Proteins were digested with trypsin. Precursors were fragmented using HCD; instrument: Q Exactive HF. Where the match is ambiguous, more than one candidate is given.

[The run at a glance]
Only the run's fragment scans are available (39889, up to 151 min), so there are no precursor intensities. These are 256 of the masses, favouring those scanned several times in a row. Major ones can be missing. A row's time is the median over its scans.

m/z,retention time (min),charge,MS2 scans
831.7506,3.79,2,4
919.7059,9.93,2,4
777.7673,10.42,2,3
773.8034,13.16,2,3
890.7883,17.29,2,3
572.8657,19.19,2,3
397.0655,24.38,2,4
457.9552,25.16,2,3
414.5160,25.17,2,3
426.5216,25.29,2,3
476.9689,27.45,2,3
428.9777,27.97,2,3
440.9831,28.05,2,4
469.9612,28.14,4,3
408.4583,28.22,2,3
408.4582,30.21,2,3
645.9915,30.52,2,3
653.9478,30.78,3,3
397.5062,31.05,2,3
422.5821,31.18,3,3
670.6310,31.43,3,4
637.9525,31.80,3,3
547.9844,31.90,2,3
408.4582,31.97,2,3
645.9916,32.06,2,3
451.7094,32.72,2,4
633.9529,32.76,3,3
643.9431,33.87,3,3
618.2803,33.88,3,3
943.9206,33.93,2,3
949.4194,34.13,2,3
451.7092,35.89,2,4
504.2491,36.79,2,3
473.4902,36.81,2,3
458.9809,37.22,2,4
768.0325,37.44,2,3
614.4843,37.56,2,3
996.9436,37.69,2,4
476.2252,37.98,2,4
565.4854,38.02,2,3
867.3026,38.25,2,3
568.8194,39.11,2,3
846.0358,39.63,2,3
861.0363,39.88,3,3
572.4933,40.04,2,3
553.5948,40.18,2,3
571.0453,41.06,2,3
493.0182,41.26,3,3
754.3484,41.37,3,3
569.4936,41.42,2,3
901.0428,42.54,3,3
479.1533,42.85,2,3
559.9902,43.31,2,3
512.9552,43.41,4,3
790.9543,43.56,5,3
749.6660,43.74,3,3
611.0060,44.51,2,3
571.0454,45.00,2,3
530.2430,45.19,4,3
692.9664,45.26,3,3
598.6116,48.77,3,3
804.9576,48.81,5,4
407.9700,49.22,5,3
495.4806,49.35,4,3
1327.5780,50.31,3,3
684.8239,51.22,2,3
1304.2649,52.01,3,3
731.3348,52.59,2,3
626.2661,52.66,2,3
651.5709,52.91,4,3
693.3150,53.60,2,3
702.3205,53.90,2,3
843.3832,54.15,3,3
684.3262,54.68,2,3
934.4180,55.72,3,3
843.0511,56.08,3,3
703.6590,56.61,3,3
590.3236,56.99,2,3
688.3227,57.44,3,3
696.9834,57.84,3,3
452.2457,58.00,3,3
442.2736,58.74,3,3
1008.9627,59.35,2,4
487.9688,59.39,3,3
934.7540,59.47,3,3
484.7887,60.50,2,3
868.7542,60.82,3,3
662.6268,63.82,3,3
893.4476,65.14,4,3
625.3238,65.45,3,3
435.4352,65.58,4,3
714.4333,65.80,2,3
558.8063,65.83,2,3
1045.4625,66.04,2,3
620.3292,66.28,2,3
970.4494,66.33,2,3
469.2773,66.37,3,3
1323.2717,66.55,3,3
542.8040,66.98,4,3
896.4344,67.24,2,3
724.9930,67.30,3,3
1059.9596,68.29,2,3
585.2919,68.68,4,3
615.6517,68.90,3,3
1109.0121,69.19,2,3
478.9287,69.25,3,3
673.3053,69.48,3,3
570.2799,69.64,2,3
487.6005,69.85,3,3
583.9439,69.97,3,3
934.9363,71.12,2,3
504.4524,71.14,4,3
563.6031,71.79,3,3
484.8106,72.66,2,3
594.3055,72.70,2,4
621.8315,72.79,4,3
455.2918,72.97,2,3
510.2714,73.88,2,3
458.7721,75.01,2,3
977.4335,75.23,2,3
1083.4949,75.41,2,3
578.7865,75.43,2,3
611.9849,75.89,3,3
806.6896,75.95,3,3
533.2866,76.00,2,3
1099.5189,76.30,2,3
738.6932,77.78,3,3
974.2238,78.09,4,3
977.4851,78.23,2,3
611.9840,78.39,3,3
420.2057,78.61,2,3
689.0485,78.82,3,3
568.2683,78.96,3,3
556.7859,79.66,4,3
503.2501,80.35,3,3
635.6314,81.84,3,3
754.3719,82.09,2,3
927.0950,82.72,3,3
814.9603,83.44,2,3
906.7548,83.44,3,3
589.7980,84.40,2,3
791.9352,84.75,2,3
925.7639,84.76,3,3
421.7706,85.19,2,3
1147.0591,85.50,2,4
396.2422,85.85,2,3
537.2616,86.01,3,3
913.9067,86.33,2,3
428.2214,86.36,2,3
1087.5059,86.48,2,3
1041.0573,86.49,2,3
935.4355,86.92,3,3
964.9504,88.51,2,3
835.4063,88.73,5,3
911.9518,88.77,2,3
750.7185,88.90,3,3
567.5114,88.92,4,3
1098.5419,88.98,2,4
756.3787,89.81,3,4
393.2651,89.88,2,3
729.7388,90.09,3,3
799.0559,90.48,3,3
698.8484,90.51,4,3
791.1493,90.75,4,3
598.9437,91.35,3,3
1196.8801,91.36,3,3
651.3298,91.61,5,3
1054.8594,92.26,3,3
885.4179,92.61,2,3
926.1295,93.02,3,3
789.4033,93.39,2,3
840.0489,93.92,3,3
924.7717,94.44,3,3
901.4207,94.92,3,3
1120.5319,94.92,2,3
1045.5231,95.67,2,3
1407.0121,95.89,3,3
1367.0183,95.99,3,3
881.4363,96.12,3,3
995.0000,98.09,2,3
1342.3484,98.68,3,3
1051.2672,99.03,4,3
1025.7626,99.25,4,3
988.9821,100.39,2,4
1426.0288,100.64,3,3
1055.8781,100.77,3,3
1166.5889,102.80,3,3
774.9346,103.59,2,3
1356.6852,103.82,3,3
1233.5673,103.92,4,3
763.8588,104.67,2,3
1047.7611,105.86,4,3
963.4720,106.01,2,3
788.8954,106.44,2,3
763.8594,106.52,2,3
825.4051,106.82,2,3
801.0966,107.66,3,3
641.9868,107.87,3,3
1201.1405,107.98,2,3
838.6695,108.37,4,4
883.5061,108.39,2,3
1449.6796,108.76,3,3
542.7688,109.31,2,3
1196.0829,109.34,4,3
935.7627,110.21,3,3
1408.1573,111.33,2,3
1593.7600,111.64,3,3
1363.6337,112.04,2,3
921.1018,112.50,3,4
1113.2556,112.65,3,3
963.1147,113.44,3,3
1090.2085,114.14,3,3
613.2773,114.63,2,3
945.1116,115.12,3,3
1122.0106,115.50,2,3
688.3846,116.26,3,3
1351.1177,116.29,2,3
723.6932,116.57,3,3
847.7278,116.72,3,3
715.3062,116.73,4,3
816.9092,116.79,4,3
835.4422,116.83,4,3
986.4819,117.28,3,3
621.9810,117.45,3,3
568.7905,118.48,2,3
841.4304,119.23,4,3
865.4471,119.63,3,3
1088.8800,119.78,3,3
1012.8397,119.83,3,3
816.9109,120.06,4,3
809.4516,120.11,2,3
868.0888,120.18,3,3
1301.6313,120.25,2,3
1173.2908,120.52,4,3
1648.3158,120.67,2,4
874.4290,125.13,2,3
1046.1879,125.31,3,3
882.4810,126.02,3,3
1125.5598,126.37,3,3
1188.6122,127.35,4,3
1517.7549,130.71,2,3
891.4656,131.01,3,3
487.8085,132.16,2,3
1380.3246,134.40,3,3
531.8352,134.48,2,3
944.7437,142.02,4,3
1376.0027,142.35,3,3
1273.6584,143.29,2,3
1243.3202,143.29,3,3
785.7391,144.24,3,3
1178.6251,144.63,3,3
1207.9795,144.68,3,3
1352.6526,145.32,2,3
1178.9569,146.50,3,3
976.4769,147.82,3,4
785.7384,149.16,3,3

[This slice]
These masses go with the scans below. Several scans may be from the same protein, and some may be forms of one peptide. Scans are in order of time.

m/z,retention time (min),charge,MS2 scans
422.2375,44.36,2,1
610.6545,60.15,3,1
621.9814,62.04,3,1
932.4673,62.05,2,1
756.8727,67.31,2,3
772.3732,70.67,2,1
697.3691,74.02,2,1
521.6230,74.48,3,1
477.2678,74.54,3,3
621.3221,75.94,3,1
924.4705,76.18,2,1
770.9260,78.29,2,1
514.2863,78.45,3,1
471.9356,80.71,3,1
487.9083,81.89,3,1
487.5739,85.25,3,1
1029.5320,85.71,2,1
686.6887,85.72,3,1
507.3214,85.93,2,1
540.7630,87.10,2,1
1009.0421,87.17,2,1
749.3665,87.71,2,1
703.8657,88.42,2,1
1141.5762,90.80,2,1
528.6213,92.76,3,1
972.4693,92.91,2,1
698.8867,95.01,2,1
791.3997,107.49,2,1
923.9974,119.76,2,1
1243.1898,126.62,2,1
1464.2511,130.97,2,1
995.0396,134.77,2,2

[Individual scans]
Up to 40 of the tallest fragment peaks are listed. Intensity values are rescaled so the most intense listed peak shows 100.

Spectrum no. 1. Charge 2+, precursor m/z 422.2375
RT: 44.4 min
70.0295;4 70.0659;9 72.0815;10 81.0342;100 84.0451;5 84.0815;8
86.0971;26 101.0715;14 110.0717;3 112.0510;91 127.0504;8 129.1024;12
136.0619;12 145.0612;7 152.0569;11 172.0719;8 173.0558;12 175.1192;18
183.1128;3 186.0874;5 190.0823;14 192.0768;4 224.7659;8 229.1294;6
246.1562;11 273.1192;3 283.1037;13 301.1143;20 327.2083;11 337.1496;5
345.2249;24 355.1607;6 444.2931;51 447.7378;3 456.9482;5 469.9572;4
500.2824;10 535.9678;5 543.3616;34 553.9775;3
ID: N(+0.98)GQVVVAR - confident
Marked peaks: 444.2931 = y4 | 543.3616 = y5 | 345.2249 = y3 | 301.1143 = b3 | 175.1192 = y1 | 101.0715 = immonium Q | 283.1037 = b3-H2O | 173.0558 = b2 | 246.1562 = y2 | 72.0815 = immonium V | 145.0612 = a2 | 229.1294 = y2-NH3 | 84.0451 = immonium Q-NH3 | 273.1192 = a3

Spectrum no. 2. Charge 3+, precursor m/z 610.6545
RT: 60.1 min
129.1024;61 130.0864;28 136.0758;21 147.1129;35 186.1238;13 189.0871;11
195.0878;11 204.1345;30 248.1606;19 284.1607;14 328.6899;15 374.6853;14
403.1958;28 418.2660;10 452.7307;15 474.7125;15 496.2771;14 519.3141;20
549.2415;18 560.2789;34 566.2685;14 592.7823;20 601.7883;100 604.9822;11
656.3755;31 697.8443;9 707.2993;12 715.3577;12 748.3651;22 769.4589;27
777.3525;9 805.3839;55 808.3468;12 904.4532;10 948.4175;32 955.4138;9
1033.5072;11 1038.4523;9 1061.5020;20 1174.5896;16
ID: YRNDK(+100.02)NGIIHTTIGK - probable
Marked peaks: 129.1024 = y1-H2O | 147.1129 = y1 | 948.4175 = b7 | 656.3755 = y6 | 204.1345 = y2 | 130.0864 = y1-NH3 | 769.4589 = y7 | 748.3651 = b12-H2O^2+ | 136.0758 = immonium Y | 519.3141 = y5 | 1061.5020 = b8 | 549.2415 = b4 | 1174.5896 = b9 | 474.7125 = b7^2+ | 328.6899 = y6^2+ | 186.1238 = y2-H2O | 604.9822 = precursor-NH3^3+ | 1033.5072 = a8 | 418.2660 = y4 | 777.3525 = b5 | 697.8443 = b11-H2O^2+

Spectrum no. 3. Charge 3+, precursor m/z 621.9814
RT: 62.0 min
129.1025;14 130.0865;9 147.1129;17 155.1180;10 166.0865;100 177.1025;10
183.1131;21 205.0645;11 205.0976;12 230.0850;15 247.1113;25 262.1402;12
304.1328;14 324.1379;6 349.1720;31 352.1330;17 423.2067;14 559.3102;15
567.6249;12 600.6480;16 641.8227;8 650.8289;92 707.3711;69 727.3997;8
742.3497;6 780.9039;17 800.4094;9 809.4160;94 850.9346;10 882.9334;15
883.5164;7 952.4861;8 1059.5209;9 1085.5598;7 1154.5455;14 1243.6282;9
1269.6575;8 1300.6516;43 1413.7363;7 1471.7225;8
ID: VM(+15.99)GFIGGTSDRPAPISDK - confident
Marked peaks: 166.0865 = y3-H2O^2+ | 809.4160 = y16^2+ | 650.8289 = y13^2+ | 707.3711 = y14^2+ | 1300.6516 = y13 | 349.1720 = y3 | 247.1113 = b2 | 183.1131 = b2-CH4SO | 780.9039 = y15^2+ | 147.1129 = y1 | 352.1330 = internal-M(+15.99)GF | 600.6480 = precursor-CH4SO^3+ | 882.9334 = y17^2+ | 559.3102 = y5 | 304.1328 = b3 | 129.1025 = y1-H2O | 262.1402 = y2 | 205.0976 = internal-GF | 205.0645 = internal-M(+15.99)G | 850.9346 = y17-CH4SO^2+ | 177.1025 = internal-GF-CO | 130.0865 = y1-NH3 | 800.4094 = y16-H2O^2+ | 1243.6282 = y12 | 727.3997 = y7 | 641.8227 = y13-H2O^2+ | 1413.7363 = y14 | 1085.5598 = y10

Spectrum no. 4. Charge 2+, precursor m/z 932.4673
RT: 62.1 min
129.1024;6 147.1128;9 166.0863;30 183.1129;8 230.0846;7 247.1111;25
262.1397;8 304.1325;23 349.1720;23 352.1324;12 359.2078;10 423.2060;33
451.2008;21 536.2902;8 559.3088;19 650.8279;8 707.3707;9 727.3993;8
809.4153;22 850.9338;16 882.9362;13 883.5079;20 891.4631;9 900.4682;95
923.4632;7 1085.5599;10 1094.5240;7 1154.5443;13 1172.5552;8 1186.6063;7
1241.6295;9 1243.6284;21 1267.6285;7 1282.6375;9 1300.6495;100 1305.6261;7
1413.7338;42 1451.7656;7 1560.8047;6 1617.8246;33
The same neutral mass as scan 3, at another charge and at about the same time. The peaks in common include that scan's y10, y12, y13, y13^2+, y14, y14^2+, y16^2+ and y17^2+.
ID: VM(+15.99)GFIGGTSDRPAPISDK - confident
Marked peaks: 1300.6495 = y13 | 900.4682 = precursor-CH4SO^2+ | 1413.7338 = y14 | 1617.8246 = y16 | 423.2060 = a4 | 247.1111 = b2 | 304.1325 = b3 | 349.1720 = y3 | 809.4153 = y16^2+ | 1243.6284 = y12 | 451.2008 = b4 | 883.5079 = y8 | 559.3088 = y5 | 850.9338 = y17-CH4SO^2+ | 882.9362 = y17^2+ | 352.1324 = internal-M(+15.99)GF | 1085.5599 = y10 | 707.3707 = y14^2+ | 1241.6295 = b13-CH4SO | 1282.6375 = y13-H2O | 147.1128 = y1 | 727.3993 = y7 | 183.1129 = b2-CH4SO | 650.8279 = y13^2+ | 262.1397 = y2 | 923.4632 = precursor-H2O^2+ | 1186.6063 = y11 | 1305.6261 = b13 | 1451.7656 = b15-CH4SO | 129.1024 = y1-H2O | 1560.8047 = y15

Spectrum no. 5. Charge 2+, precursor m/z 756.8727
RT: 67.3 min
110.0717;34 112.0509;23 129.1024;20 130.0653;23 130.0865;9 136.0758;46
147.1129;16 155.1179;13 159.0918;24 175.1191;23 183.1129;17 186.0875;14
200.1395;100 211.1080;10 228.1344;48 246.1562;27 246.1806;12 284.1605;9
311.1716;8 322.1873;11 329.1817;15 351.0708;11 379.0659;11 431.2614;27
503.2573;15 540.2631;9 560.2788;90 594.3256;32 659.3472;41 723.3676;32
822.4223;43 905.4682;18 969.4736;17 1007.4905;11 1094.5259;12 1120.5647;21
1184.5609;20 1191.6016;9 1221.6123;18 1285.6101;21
ID: NLTSQM(+15.99)VEYGQVK - confident
Marked peaks: 200.1395 = a2 | 228.1344 = b2 | 136.0758 = immonium Y | 594.3256 = y5 | 723.3676 = y6 | 431.2614 = y4 | 1120.5647 = y10-CH4SO | 1285.6101 = y11 | 1184.5609 = y10 | 129.1024 = y1-H2O | 1221.6123 = y11-CH4SO | 905.4682 = y8-CH4SO | 969.4736 = y8 | 147.1129 = y1 | 329.1817 = b3 | 186.0875 = internal-GQ | 246.1806 = y2 | 211.1080 = b2-NH3 | 130.0865 = y1-NH3 | 540.2631 = y9-H2O^2+ | 311.1716 = b3-H2O

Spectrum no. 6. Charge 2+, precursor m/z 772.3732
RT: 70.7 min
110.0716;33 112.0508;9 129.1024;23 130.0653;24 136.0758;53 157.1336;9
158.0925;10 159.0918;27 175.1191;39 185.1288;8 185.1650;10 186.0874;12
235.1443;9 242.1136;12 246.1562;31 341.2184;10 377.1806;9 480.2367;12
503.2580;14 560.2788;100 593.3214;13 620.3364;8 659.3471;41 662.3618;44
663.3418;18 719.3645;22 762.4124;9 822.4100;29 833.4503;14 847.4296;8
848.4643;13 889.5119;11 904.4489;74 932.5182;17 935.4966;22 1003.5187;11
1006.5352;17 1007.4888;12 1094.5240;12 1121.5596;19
ID: GTTYDASSVPIYNR - probable
Marked peaks: 136.0758 = immonium Y | 662.3618 = y5 | 175.1191 = y1 | 935.4966 = y8 | 1121.5596 = y10 | 1006.5352 = y9 | 848.4643 = y7 | 242.1136 = b3-H2O | 158.0925 = y1-NH3

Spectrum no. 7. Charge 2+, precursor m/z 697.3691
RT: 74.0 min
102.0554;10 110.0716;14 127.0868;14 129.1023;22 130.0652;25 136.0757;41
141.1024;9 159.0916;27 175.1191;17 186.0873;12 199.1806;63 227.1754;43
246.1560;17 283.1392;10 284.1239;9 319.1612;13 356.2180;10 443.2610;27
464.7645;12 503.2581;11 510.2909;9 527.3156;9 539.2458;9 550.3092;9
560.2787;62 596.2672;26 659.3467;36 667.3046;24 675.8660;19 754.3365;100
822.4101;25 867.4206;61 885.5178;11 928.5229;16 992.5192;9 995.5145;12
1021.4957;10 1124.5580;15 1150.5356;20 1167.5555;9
ID: LLEK(+43.01)ISAGGYGDK - probable
Marked peaks: 754.3365 = y8 | 199.1806 = a2 | 867.4206 = y9 | 227.1754 = b2 | 136.0757 = immonium Y | 443.2610 = internal-K(+43.01)ISA | 596.2672 = y6 | 667.3046 = y7 | 129.1023 = y1-H2O | 1150.5356 = y11-NH3 | 319.1612 = y3 | 186.0873 = internal-AGG | 1021.4957 = y10-NH3 | 356.2180 = b3 | 102.0554 = immonium E | 1167.5555 = y11 | 539.2458 = y5 | 510.2909 = b4-NH3 | 527.3156 = b4

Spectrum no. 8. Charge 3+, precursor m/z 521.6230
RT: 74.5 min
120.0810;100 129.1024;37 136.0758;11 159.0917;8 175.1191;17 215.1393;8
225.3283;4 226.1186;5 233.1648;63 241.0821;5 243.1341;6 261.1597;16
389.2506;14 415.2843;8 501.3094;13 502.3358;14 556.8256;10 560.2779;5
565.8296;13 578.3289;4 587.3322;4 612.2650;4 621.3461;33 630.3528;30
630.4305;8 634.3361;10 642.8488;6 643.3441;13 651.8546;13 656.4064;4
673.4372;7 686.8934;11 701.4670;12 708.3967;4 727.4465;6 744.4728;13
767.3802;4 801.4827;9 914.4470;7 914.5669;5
ID: no confident match

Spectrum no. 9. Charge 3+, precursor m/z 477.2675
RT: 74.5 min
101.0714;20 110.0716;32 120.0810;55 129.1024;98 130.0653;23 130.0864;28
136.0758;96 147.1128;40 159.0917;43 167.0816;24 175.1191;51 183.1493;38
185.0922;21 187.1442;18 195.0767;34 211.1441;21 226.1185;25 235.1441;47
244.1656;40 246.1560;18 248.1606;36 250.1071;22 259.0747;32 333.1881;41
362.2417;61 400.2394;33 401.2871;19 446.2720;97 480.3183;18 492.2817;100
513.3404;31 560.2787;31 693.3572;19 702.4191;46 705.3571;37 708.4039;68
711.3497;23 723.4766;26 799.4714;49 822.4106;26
ID: QM(+15.99)LNKPPLPFTK - probable
Marked peaks: 492.2817 = y4 | 129.1024 = y1-H2O | 120.0810 = immonium F | 799.4714 = y7 | 702.4191 = y6 | 147.1128 = y1 | 248.1606 = y2 | 400.2394 = y7^2+ | 259.0747 = b2-NH3 | 130.0864 = y1-NH3 | 711.3497 = b6-NH3 | 101.0714 = a1

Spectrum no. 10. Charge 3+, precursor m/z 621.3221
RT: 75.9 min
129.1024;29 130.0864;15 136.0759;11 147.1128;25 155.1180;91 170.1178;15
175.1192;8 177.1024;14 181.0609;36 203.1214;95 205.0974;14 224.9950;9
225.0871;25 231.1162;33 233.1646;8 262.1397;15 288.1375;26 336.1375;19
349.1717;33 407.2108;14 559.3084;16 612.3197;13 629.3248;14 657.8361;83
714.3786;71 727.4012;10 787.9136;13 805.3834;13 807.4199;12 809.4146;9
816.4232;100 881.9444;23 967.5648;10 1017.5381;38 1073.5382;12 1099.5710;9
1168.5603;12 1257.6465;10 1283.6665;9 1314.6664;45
ID: no confident match

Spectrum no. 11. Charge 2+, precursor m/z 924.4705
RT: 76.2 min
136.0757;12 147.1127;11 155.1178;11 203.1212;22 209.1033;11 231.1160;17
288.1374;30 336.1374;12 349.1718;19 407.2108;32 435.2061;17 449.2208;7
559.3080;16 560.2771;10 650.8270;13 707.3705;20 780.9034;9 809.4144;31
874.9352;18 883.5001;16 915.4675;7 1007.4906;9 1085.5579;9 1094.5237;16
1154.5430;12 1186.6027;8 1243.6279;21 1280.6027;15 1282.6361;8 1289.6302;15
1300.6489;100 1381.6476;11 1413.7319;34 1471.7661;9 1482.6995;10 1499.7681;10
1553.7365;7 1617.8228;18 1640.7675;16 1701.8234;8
Compared with scan 4, the neutral mass is about 15.99 Da lighter. The peaks in common include scan 4's y11, y12, y13, y13^2+, y14, y14^2+, y16 and y16^2+. Shifted by that mass, divided by the ion's charge: scan 4's b2 to 231.1160, b3 to 288.1374, b4 to 435.2061, b13 to 1289.6302, y17^2+ to 874.9352.
ID: VMGFIGGTSDRPAPISDK - confident
Marked peaks: 1300.6489 = y13 | 1413.7319 = y14 | 407.2108 = a4 | 809.4144 = y16^2+ | 288.1374 = b3 | 203.1212 = a2 | 1243.6279 = y12 | 707.3705 = y14^2+ | 349.1718 = y3 | 1617.8228 = y16 | 874.9352 = y17^2+ | 435.2061 = b4 | 231.1160 = b2 | 559.3080 = y5 | 883.5001 = y8 | 1289.6302 = b13 | 650.8270 = y13^2+ | 336.1374 = internal-MGF | 147.1127 = y1 | 1499.7681 = b15 | 780.9034 = y15^2+ | 1085.5579 = y10 | 1471.7661 = a15 | 1282.6361 = y13-H2O | 1186.6027 = y11 | 1701.8234 = b17 | 449.2208 = internal-MGFI | 915.4675 = precursor-H2O^2+

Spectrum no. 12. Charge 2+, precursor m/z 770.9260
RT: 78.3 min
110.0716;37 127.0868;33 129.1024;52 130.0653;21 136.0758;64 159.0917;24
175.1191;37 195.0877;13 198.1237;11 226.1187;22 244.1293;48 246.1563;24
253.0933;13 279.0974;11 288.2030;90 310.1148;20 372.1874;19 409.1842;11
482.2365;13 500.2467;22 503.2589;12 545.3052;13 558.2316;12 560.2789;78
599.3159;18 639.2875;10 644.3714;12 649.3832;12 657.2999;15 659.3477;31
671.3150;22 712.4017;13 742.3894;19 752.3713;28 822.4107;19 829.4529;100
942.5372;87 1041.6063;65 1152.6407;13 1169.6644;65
ID: GADKQVIGQVAADLR - confident
Marked peaks: 829.4529 = y8 | 288.2030 = y2 | 942.5372 = y9 | 1041.6063 = y10 | 1169.6644 = y11 | 244.1293 = internal-DK | 175.1191 = y1 | 500.2467 = b5 | 372.1874 = b4 | 599.3159 = b6 | 712.4017 = b7 | 1152.6407 = y11-NH3 | 482.2365 = b5-H2O | 545.3052 = y5 | 644.3714 = y6 | 649.3832 = y12^2+

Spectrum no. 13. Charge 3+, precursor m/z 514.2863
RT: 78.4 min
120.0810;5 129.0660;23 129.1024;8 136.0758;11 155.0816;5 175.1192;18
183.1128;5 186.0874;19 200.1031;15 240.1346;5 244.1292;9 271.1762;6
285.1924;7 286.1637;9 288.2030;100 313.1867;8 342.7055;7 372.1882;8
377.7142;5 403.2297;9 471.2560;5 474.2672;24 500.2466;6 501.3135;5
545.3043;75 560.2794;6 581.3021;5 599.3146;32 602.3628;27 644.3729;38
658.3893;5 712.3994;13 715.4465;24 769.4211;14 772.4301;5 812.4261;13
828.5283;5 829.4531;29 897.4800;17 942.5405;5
Same neutral mass as scan 12, in a different charge state and at about the same time. Recurring here: that scan's b6, b7, y1, y2, y5, y6, y8 and y9.
ID: GADKQVIGQVAADLR - confident
Marked peaks: 288.2030 = y2 | 545.3043 = y5 | 644.3729 = y6 | 599.3146 = b6 | 829.4531 = y8 | 474.2672 = y4 | 129.0660 = b2 | 186.0874 = internal-GQ | 175.1192 = y1 | 897.4800 = b9 | 769.4211 = b8 | 812.4261 = y8-NH3 | 712.3994 = b7 | 244.1292 = internal-DK | 403.2297 = y3 | 372.1882 = b4 | 500.2466 = b5 | 271.1762 = y2-NH3 | 581.3021 = b6-H2O | 471.2560 = internal-DKQV | 772.4301 = y7 | 377.7142 = y7-H2O^2+ | 942.5405 = y9

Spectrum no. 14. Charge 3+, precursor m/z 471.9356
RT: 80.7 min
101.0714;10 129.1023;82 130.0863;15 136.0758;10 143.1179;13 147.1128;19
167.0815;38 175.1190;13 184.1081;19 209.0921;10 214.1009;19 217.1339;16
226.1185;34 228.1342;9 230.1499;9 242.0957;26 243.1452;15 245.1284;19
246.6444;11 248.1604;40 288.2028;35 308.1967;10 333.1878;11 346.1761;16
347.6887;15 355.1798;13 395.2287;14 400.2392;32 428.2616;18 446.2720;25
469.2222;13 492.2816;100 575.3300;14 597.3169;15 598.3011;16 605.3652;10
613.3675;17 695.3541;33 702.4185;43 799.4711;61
Relative to scan 9, this peptide measures about 16.00 Da lighter. The peaks in common include scan 9's y1, y2, y4, y6, y7 and y7^2+.
ID: QMLNKPPLPFTK - confident
Marked peaks: 492.2816 = y4 | 129.1023 = y1-H2O | 799.4711 = y7 | 702.4185 = y6 | 248.1604 = y2 | 695.3541 = b6-NH3 | 400.2392 = y7^2+ | 242.0957 = b2-H2O | 147.1128 = y1 | 245.1284 = internal-PF | 598.3011 = b5-NH3 | 346.1761 = internal-PFT | 217.1339 = internal-PF-CO | 347.6887 = b6-H2O^2+ | 130.0863 = y1-NH3 | 597.3169 = b5-H2O | 243.1452 = internal-NK | 395.2287 = y3 | 469.2222 = b4-H2O | 355.1798 = b3-H2O | 246.6444 = y4^2+ | 605.3652 = y5 | 101.0714 = a1 | 308.1967 = internal-PPL | 228.1342 = internal-LN | 230.1499 = y2-H2O

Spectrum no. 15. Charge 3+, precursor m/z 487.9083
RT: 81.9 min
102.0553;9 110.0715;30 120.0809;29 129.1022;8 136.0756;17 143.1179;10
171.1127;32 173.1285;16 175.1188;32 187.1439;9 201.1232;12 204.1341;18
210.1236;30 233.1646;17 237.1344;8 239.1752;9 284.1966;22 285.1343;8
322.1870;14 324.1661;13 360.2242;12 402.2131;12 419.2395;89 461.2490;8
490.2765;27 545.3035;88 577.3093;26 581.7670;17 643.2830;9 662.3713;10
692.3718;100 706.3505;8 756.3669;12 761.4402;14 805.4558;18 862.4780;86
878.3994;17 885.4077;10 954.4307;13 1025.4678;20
ID: LSVHFGDEGTPFR - confident
Marked peaks: 419.2395 = y3 | 175.1188 = y1 | 210.1236 = y3^2+ | 110.0715 = immonium H | 120.0809 = immonium F | 577.3093 = y5 | 1025.4678 = y9 | 581.7670 = y10^2+ | 878.3994 = y8 | 173.1285 = a2 | 322.1870 = y2 | 324.1661 = internal-SVH | 201.1232 = b2 | 402.2131 = y3-NH3 | 756.3669 = b7 | 885.4077 = b8 | 102.0553 = immonium E | 706.3505 = y6

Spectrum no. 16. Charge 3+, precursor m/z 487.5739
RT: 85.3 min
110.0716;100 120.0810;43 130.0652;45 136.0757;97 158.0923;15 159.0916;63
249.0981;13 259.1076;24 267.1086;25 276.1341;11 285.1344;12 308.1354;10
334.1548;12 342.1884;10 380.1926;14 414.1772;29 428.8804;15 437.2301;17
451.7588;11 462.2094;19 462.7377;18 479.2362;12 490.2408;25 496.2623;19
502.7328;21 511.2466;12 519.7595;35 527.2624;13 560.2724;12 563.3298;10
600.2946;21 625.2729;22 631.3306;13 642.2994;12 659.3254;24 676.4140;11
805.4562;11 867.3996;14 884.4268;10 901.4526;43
ID: NARPGYLEHFWA - confident
Marked peaks: 110.0716 = immonium H | 136.0757 = immonium Y | 159.0916 = immonium W | 120.0810 = immonium F | 901.4526 = b8 | 519.7595 = b9^2+ | 414.1772 = internal-EHF | 267.1086 = internal-EH | 659.3254 = b6 | 502.7328 = y8-H2O^2+ | 496.2623 = b5 | 158.0923 = a2 | 380.1926 = internal-LEH | 631.3306 = a6 | 527.2624 = internal-LEHF | 249.0981 = internal-EH-H2O | 285.1344 = internal-HF | 511.2466 = b9-NH3^2+ | 334.1548 = internal-FW | 560.2724 = internal-PGYLE | 642.2994 = b6-NH3 | 479.2362 = b5-NH3 | 276.1341 = y2 | 342.1884 = b3 | 884.4268 = b8-NH3

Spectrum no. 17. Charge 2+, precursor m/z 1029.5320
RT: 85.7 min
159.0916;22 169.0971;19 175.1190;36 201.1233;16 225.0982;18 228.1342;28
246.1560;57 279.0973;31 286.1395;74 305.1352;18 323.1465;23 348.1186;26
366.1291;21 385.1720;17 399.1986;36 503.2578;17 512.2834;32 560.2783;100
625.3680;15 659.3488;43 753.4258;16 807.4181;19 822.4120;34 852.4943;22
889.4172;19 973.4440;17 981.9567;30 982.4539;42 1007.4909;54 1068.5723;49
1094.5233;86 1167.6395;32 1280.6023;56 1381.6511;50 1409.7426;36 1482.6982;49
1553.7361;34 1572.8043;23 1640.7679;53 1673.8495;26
ID: ADVVTYNQVTDVQILHDK - confident
Marked peaks: 286.1395 = b3 | 1068.5723 = y9 | 399.1986 = y3 | 1409.7426 = y12 | 1167.6395 = y10 | 512.2834 = y4 | 1673.8495 = y14 | 1572.8043 = y13 | 852.4943 = y7 | 753.4258 = y6 | 625.3680 = y5

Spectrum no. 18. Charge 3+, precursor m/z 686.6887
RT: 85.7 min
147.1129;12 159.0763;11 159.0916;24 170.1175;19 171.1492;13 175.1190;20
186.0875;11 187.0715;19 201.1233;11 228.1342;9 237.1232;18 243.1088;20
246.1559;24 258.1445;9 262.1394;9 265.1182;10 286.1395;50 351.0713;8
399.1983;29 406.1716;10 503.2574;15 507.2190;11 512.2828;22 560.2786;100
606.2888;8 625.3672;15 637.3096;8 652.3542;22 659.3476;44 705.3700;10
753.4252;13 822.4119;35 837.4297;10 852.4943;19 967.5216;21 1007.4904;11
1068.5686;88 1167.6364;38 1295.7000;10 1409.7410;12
Same neutral mass as scan 17, in a different charge state and at about the same time. Recurring here: scan 17's y3, y4, y5, y6, y7, y9, y10 and y12.
ID: ADVVTYNQVTDVQILHDK - confident
Marked peaks: 1068.5686 = y9 | 286.1395 = b3 | 1167.6364 = y10 | 399.1983 = y3 | 512.2828 = y4 | 967.5216 = y8 | 243.1088 = internal-NQ | 187.0715 = b2 | 852.4943 = y7 | 237.1232 = internal-TY-CO | 625.3672 = y5 | 753.4252 = y6 | 147.1129 = y1 | 1409.7410 = y12 | 201.1233 = internal-VT | 507.2190 = internal-TYNQ | 159.0763 = a2 | 265.1182 = internal-TY | 837.4297 = y14^2+ | 1295.7000 = y11 | 705.3700 = y12^2+ | 406.1716 = internal-YNQ | 262.1394 = y2 | 228.1342 = internal-QV | 258.1445 = a3

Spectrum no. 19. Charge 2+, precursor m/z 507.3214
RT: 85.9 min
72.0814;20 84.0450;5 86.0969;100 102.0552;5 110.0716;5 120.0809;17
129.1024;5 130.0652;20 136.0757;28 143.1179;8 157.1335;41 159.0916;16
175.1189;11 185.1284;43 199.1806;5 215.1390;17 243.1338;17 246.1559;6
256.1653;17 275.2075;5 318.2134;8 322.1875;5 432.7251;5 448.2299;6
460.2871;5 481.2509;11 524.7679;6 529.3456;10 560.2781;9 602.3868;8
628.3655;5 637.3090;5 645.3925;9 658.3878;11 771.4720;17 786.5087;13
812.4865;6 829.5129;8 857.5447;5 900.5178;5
ID: LAALDLVK(+43.01)K - probable
Marked peaks: 86.0969 = immonium L/I | 185.1284 = b2 | 157.1335 = a2 | 72.0814 = immonium V | 256.1653 = b3 | 645.3925 = y5 | 318.2134 = y2 | 829.5129 = y7 | 812.4865 = y7-NH3 | 628.3655 = y5-NH3 | 129.1024 = y1-H2O

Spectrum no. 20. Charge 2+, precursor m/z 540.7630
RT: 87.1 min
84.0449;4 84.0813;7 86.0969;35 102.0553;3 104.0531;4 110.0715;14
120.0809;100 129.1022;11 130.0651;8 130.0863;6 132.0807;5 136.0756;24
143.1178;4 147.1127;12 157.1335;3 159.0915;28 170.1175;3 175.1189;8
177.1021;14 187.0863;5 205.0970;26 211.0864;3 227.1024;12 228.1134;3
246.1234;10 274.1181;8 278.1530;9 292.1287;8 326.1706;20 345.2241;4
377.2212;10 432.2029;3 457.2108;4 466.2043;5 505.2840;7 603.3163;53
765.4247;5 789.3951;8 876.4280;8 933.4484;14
ID: FGSWPEVMK - confident
Marked peaks: 120.0809 = immonium F | 603.3163 = y5 | 159.0915 = immonium W | 205.0970 = b2 | 326.1706 = internal-PEV | 177.1021 = a2 | 933.4484 = y8 | 147.1127 = y1 | 227.1024 = internal-PE | 129.1022 = y1-H2O | 377.2212 = y3 | 278.1530 = y2 | 292.1287 = b3 | 274.1181 = b3-H2O | 789.3951 = y6 | 876.4280 = y7 | 84.0813 = immonium K-NH3 | 130.0863 = y1-NH3 | 187.0863 = b2-H2O | 457.2108 = internal-PEVM | 104.0531 = immonium M | 84.0449 = immonium E-H2O | 102.0553 = immonium E

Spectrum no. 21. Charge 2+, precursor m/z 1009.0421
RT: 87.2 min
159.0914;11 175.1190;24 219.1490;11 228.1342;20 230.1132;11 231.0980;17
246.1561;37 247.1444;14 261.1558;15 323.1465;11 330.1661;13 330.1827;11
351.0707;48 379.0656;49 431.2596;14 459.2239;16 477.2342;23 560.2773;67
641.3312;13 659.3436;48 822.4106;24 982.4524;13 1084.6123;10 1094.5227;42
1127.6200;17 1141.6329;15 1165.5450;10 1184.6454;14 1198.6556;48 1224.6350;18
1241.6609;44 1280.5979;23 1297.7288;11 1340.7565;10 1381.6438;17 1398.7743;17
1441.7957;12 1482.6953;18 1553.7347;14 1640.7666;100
ID: no reliable match

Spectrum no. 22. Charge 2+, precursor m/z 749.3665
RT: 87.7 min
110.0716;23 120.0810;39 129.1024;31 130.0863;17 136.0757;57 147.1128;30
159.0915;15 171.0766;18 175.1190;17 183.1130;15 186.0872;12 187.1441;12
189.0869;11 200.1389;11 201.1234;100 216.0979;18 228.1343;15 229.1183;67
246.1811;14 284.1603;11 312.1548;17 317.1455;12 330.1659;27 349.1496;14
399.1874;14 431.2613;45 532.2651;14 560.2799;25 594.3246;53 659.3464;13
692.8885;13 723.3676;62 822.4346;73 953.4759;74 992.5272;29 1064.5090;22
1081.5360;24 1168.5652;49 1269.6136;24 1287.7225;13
Against scan 5, this peptide measures about 15.01 Da lighter. Shared peaks include scan 5's y1, y2, y4, y5 and y6.
ID: N(+0.98)LTSQMVEYGQVK - confident
Marked peaks: 201.1234 = a2 | 953.4759 = y8 | 822.4346 = y7 | 229.1183 = b2 | 723.3676 = y6 | 136.0757 = immonium Y | 594.3246 = y5 | 1168.5652 = y10 | 431.2613 = y4 | 129.1024 = y1-H2O | 147.1128 = y1 | 330.1659 = b3 | 1081.5360 = y9 | 1269.6136 = y11 | 1064.5090 = y9-NH3 | 171.0766 = internal-TS-H2O | 216.0979 = internal-SQ | 312.1548 = b3-H2O | 130.0863 = y1-NH3 | 228.1343 = internal-QV | 246.1811 = y2 | 349.1496 = internal-YGQ | 532.2651 = y9-H2O^2+ | 399.1874 = b4-H2O | 186.0872 = internal-GQ | 317.1455 = internal-TSQ | 200.1389 = internal-QV-CO | 189.0869 = internal-TS

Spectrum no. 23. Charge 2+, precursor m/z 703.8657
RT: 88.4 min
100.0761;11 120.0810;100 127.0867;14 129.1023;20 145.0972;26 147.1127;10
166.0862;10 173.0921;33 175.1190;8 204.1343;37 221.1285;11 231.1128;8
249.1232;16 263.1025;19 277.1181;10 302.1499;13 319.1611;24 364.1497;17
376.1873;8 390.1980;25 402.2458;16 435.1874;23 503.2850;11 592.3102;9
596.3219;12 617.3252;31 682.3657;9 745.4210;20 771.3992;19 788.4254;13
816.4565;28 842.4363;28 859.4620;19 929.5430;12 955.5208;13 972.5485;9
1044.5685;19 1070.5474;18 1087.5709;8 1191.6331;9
ID: ATFDLAK(+43.01)NLADGK - probable
Marked peaks: 120.0810 = immonium F | 204.1343 = y2 | 173.0921 = b2 | 617.3252 = y6 | 842.4363 = y8-NH3 | 145.0972 = a2 | 390.1980 = y4 | 319.1611 = y3 | 435.1874 = b4 | 129.1023 = y1-H2O | 263.1025 = internal-FD | 771.3992 = y7-NH3 | 859.4620 = y8 | 364.1497 = internal-TFD | 249.1232 = internal-TF | 955.5208 = y9-NH3 | 302.1499 = b3-H2O | 788.4254 = y7 | 503.2850 = y5 | 221.1285 = internal-TF-CO | 147.1127 = y1 | 972.5485 = y9 | 231.1128 = internal-TF-H2O | 1087.5709 = y10 | 376.1873 = internal-FDL

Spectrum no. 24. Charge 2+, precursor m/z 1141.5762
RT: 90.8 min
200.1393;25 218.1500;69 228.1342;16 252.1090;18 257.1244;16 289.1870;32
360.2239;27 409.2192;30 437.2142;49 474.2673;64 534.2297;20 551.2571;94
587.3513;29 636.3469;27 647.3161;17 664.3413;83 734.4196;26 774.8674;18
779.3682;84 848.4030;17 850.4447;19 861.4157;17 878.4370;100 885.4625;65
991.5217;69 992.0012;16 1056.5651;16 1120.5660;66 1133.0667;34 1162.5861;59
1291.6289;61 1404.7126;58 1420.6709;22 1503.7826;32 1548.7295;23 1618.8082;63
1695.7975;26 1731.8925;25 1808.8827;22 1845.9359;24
ID: AGDQIQSGVDAAIK(+43.01)PGNTLPMR - possible; alternatively DTEELHPRAIELM(+15.99)EEVAKR - unlikely
The evidence is split between these peptides.
Marked peaks for the first candidate: 885.4625 = y8 | 1133.0667 = precursor-NH3^2+ | 1056.5651 = y9

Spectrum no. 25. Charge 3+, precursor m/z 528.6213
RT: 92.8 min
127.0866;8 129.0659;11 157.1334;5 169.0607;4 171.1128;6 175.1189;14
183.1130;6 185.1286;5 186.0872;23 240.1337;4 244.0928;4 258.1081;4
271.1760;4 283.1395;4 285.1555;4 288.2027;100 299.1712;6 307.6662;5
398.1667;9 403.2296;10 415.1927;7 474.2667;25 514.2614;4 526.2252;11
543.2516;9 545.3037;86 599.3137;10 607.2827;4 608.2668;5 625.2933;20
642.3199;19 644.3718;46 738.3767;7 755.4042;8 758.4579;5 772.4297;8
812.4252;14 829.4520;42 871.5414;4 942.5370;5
Against scan 12, this peptide measures about 43.00 Da heavier. Shared peaks include that scan's y1, y2, y5, y6, y8 and y9. Shifted by that mass: that scan's b4 to 415.1927, b5 to 543.2516, b6 to 642.3199, b7 to 755.4042.
ID: GADK(+43.01)QVIGQVAADLR - probable
Marked peaks: 288.2027 = y2 | 545.3037 = y5 | 644.3718 = y6 | 829.4520 = y8 | 474.2667 = y4 | 186.0872 = internal-GQ | 625.2933 = b6-NH3 | 642.3199 = b6 | 812.4252 = b8 | 175.1189 = y1 | 129.0659 = b2 | 526.2252 = b5-NH3 | 403.2296 = y3 | 543.2516 = b5 | 398.1667 = b4-NH3 | 755.4042 = b7 | 772.4297 = y7 | 415.1927 = b4 | 738.3767 = b7-NH3 | 299.1712 = internal-IGQ | 171.1128 = internal-IG | 942.5370 = y9 | 271.1760 = y2-NH3 | 285.1555 = internal-GQV | 244.0928 = b3 | 514.2614 = internal-DK(+43.01)QV | 258.1081 = internal-AAD

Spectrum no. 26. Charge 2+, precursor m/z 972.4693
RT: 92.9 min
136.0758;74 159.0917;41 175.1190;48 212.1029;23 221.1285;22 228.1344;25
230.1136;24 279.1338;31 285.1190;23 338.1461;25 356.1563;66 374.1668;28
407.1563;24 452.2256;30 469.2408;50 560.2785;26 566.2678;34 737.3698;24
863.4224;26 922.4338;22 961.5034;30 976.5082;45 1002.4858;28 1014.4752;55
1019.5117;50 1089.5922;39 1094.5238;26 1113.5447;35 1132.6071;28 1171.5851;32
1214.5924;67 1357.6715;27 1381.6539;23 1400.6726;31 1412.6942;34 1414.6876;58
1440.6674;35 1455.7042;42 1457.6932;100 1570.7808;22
ID: no reliable match

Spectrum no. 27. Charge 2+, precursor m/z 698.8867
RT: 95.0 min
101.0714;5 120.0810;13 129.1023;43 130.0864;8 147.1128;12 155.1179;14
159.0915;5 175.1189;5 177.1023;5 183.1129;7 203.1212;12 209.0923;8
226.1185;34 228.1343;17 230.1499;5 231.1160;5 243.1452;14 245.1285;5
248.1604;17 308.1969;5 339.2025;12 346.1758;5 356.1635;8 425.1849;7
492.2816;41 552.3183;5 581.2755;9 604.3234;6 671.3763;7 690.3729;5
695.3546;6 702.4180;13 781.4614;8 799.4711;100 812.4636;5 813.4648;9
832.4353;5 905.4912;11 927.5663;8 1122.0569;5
Compared with scan 14, the neutral mass is about 17.03 Da lighter. Shared peaks include that scan's y1, y2, y4, y6 and y7.
ID: (-17.03)-QMLNKPPLPFTK - confident
Marked peaks: 799.4711 = y7 | 129.1023 = y1-H2O | 492.2816 = y4 | 228.1343 = internal-LN | 248.1604 = y2 | 243.1452 = internal-NK | 120.0810 = immonium F | 702.4180 = y6 | 147.1128 = y1 | 905.4912 = b8 | 581.2755 = b5-NH3 | 927.5663 = y8 | 781.4614 = y7-H2O | 356.1635 = b3 | 130.0864 = y1-NH3 | 695.3546 = b6 | 346.1758 = internal-PFT | 690.3729 = precursor-NH3^2+ | 308.1969 = internal-PPL | 245.1285 = internal-PF | 230.1499 = y2-H2O | 101.0714 = immonium Q | 552.3183 = internal-PPLPF

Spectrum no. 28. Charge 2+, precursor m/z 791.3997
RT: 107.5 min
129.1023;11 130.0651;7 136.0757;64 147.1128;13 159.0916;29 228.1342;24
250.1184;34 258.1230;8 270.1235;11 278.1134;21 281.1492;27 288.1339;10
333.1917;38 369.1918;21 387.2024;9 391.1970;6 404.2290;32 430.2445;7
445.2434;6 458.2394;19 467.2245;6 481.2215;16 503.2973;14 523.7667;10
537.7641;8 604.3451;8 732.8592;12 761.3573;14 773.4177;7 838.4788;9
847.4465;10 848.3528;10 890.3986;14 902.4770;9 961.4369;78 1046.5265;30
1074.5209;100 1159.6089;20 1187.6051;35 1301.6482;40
ID: IGGDRFDEAIINYV - confident
Marked peaks: 1074.5209 = b10 | 961.4369 = b9 | 136.0757 = immonium Y | 1301.6482 = b12 | 1187.6051 = b11 | 250.1184 = internal-NY-CO | 1046.5265 = a10 | 281.1492 = y2 | 228.1342 = b3 | 278.1134 = internal-NY | 1159.6089 = a11 | 481.2215 = b9^2+ | 890.3986 = b8 | 761.3573 = b7 | 732.8592 = b13^2+ | 537.7641 = b10^2+ | 391.1970 = internal-INY

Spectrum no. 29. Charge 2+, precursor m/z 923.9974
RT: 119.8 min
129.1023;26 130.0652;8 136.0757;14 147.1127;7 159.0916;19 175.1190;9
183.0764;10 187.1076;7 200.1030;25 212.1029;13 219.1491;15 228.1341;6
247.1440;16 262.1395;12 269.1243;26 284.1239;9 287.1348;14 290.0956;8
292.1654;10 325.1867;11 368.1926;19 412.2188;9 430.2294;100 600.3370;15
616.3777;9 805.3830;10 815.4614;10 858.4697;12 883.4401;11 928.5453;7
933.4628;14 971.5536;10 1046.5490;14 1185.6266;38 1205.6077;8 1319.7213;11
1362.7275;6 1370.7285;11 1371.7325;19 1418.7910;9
ID: AQSVVDYLISK(+43.01)GIPADK - probable
Marked peaks: 430.2294 = y4 | 269.1243 = b3-H2O | 129.1023 = y1-H2O | 200.1030 = b2 | 368.1926 = b4-H2O | 600.3370 = y6 | 287.1348 = b3 | 136.0757 = immonium Y | 858.4697 = y8 | 262.1395 = y2 | 971.5536 = y9 | 183.0764 = b2-NH3 | 284.1239 = internal-PAD | 412.2188 = y4-H2O | 187.1076 = internal-SV | 147.1127 = y1 | 1362.7275 = y12

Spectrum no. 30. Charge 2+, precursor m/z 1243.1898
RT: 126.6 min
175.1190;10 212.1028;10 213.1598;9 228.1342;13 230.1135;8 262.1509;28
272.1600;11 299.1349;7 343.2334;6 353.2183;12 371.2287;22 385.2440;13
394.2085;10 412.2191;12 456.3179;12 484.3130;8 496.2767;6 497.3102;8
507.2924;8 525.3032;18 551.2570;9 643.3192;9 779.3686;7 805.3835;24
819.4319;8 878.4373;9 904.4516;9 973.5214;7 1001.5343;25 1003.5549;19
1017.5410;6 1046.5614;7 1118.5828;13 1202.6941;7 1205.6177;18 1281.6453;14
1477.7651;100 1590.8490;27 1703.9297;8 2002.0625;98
ID: IVTGIPGGSILPVYDALSQSTQIR - probable
Marked peaks: 1477.7651 = y13 | 2002.0625 = y19 | 1590.8490 = y14 | 1001.5343 = y19^2+ | 371.2287 = b4 | 1003.5549 = y9 | 525.3032 = internal-PGGSIL | 1281.6453 = y11 | 1118.5828 = y10 | 412.2191 = internal-PGGSI | 456.3179 = a5 | 353.2183 = b4-H2O | 272.1600 = internal-TGI | 212.1028 = internal-PGG | 175.1190 = y1 | 213.1598 = b2 | 484.3130 = b5 | 230.1135 = internal-TQ | 819.4319 = y7 | 1703.9297 = y15 | 299.1349 = internal-PGGS | 343.2334 = a4

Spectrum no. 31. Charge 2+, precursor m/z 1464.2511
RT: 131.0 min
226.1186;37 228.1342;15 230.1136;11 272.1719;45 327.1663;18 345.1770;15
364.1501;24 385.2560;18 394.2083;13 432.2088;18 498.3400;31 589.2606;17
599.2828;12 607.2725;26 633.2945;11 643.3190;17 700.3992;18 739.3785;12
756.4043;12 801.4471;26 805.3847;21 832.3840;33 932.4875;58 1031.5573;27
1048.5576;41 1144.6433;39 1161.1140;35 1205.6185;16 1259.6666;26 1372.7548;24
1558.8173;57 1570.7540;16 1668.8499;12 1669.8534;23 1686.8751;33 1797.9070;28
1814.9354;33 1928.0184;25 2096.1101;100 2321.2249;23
ID: SGVTFDPQPALQQGELDLVMTSDILPR - confident
Marked peaks: 2096.1101 = y19 | 932.4875 = y8 | 1558.8173 = y14 | 272.1719 = y2 | 1048.5576 = y19^2+ | 1144.6433 = y10 | 226.1186 = b3-H2O | 1161.1140 = y21^2+ | 1814.9354 = y16 | 832.3840 = b8 | 1686.8751 = y15 | 498.3400 = y4 | 1797.9070 = y16-NH3 | 1031.5573 = y9 | 1259.6666 = y11 | 607.2725 = b6 | 801.4471 = y7 | 1928.0184 = y17 | 1372.7548 = y12 | 364.1501 = internal-TFD | 2321.2249 = y21 | 1669.8534 = y15-NH3 | 385.2560 = y3 | 327.1663 = b4-H2O | 700.3992 = y6 | 589.2606 = b6-H2O | 345.1770 = b4 | 394.2083 = internal-PQPA

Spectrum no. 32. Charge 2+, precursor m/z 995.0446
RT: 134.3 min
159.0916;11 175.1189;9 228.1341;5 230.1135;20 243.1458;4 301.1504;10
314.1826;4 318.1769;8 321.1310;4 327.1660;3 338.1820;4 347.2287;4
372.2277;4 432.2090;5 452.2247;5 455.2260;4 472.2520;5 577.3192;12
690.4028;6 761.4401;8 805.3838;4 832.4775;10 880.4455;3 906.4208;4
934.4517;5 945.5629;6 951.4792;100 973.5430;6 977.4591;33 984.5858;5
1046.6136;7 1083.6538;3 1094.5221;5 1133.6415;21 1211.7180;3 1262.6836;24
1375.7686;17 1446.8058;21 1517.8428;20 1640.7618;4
ID: no peptide assigned

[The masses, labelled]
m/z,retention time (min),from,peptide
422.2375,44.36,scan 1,N(+0.98)GQVVVAR
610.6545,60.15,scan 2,YRNDK(+100.02)NGIIHTTIGK
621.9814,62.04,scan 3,VM(+15.99)GFIGGTSDRPAPISDK
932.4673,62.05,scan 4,VM(+15.99)GFIGGTSDRPAPISDK
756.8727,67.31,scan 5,NLTSQM(+15.99)VEYGQVK
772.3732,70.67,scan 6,GTTYDASSVPIYNR
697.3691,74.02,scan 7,LLEK(+43.01)ISAGGYGDK
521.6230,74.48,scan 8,unlabelled
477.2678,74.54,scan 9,QM(+15.99)LNKPPLPFTK
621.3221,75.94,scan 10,unlabelled
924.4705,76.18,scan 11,VMGFIGGTSDRPAPISDK
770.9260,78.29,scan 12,GADKQVIGQVAADLR
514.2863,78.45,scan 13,GADKQVIGQVAADLR
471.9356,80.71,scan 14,QMLNKPPLPFTK
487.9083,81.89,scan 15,LSVHFGDEGTPFR
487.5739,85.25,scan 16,NARPGYLEHFWA
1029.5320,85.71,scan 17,ADVVTYNQVTDVQILHDK
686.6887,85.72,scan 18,ADVVTYNQVTDVQILHDK
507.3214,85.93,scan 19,LAALDLVK(+43.01)K
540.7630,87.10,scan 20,FGSWPEVMK
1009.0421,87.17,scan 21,unlabelled
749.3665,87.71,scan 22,N(+0.98)LTSQMVEYGQVK
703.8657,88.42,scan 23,ATFDLAK(+43.01)NLADGK
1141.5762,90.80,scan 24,AGDQIQSGVDAAIK(+43.01)PGNTLPMR (only a guess)
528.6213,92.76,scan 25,GADK(+43.01)QVIGQVAADLR
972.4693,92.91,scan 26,unlabelled
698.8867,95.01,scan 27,(-17.03)-QMLNKPPLPFTK
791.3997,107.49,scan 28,IGGDRFDEAIINYV
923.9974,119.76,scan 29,AQSVVDYLISK(+43.01)GIPADK
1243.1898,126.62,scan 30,IVTGIPGGSILPVYDALSQSTQIR
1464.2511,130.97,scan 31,SGVTFDPQPALQQGELDLVMTSDILPR
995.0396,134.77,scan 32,unlabelled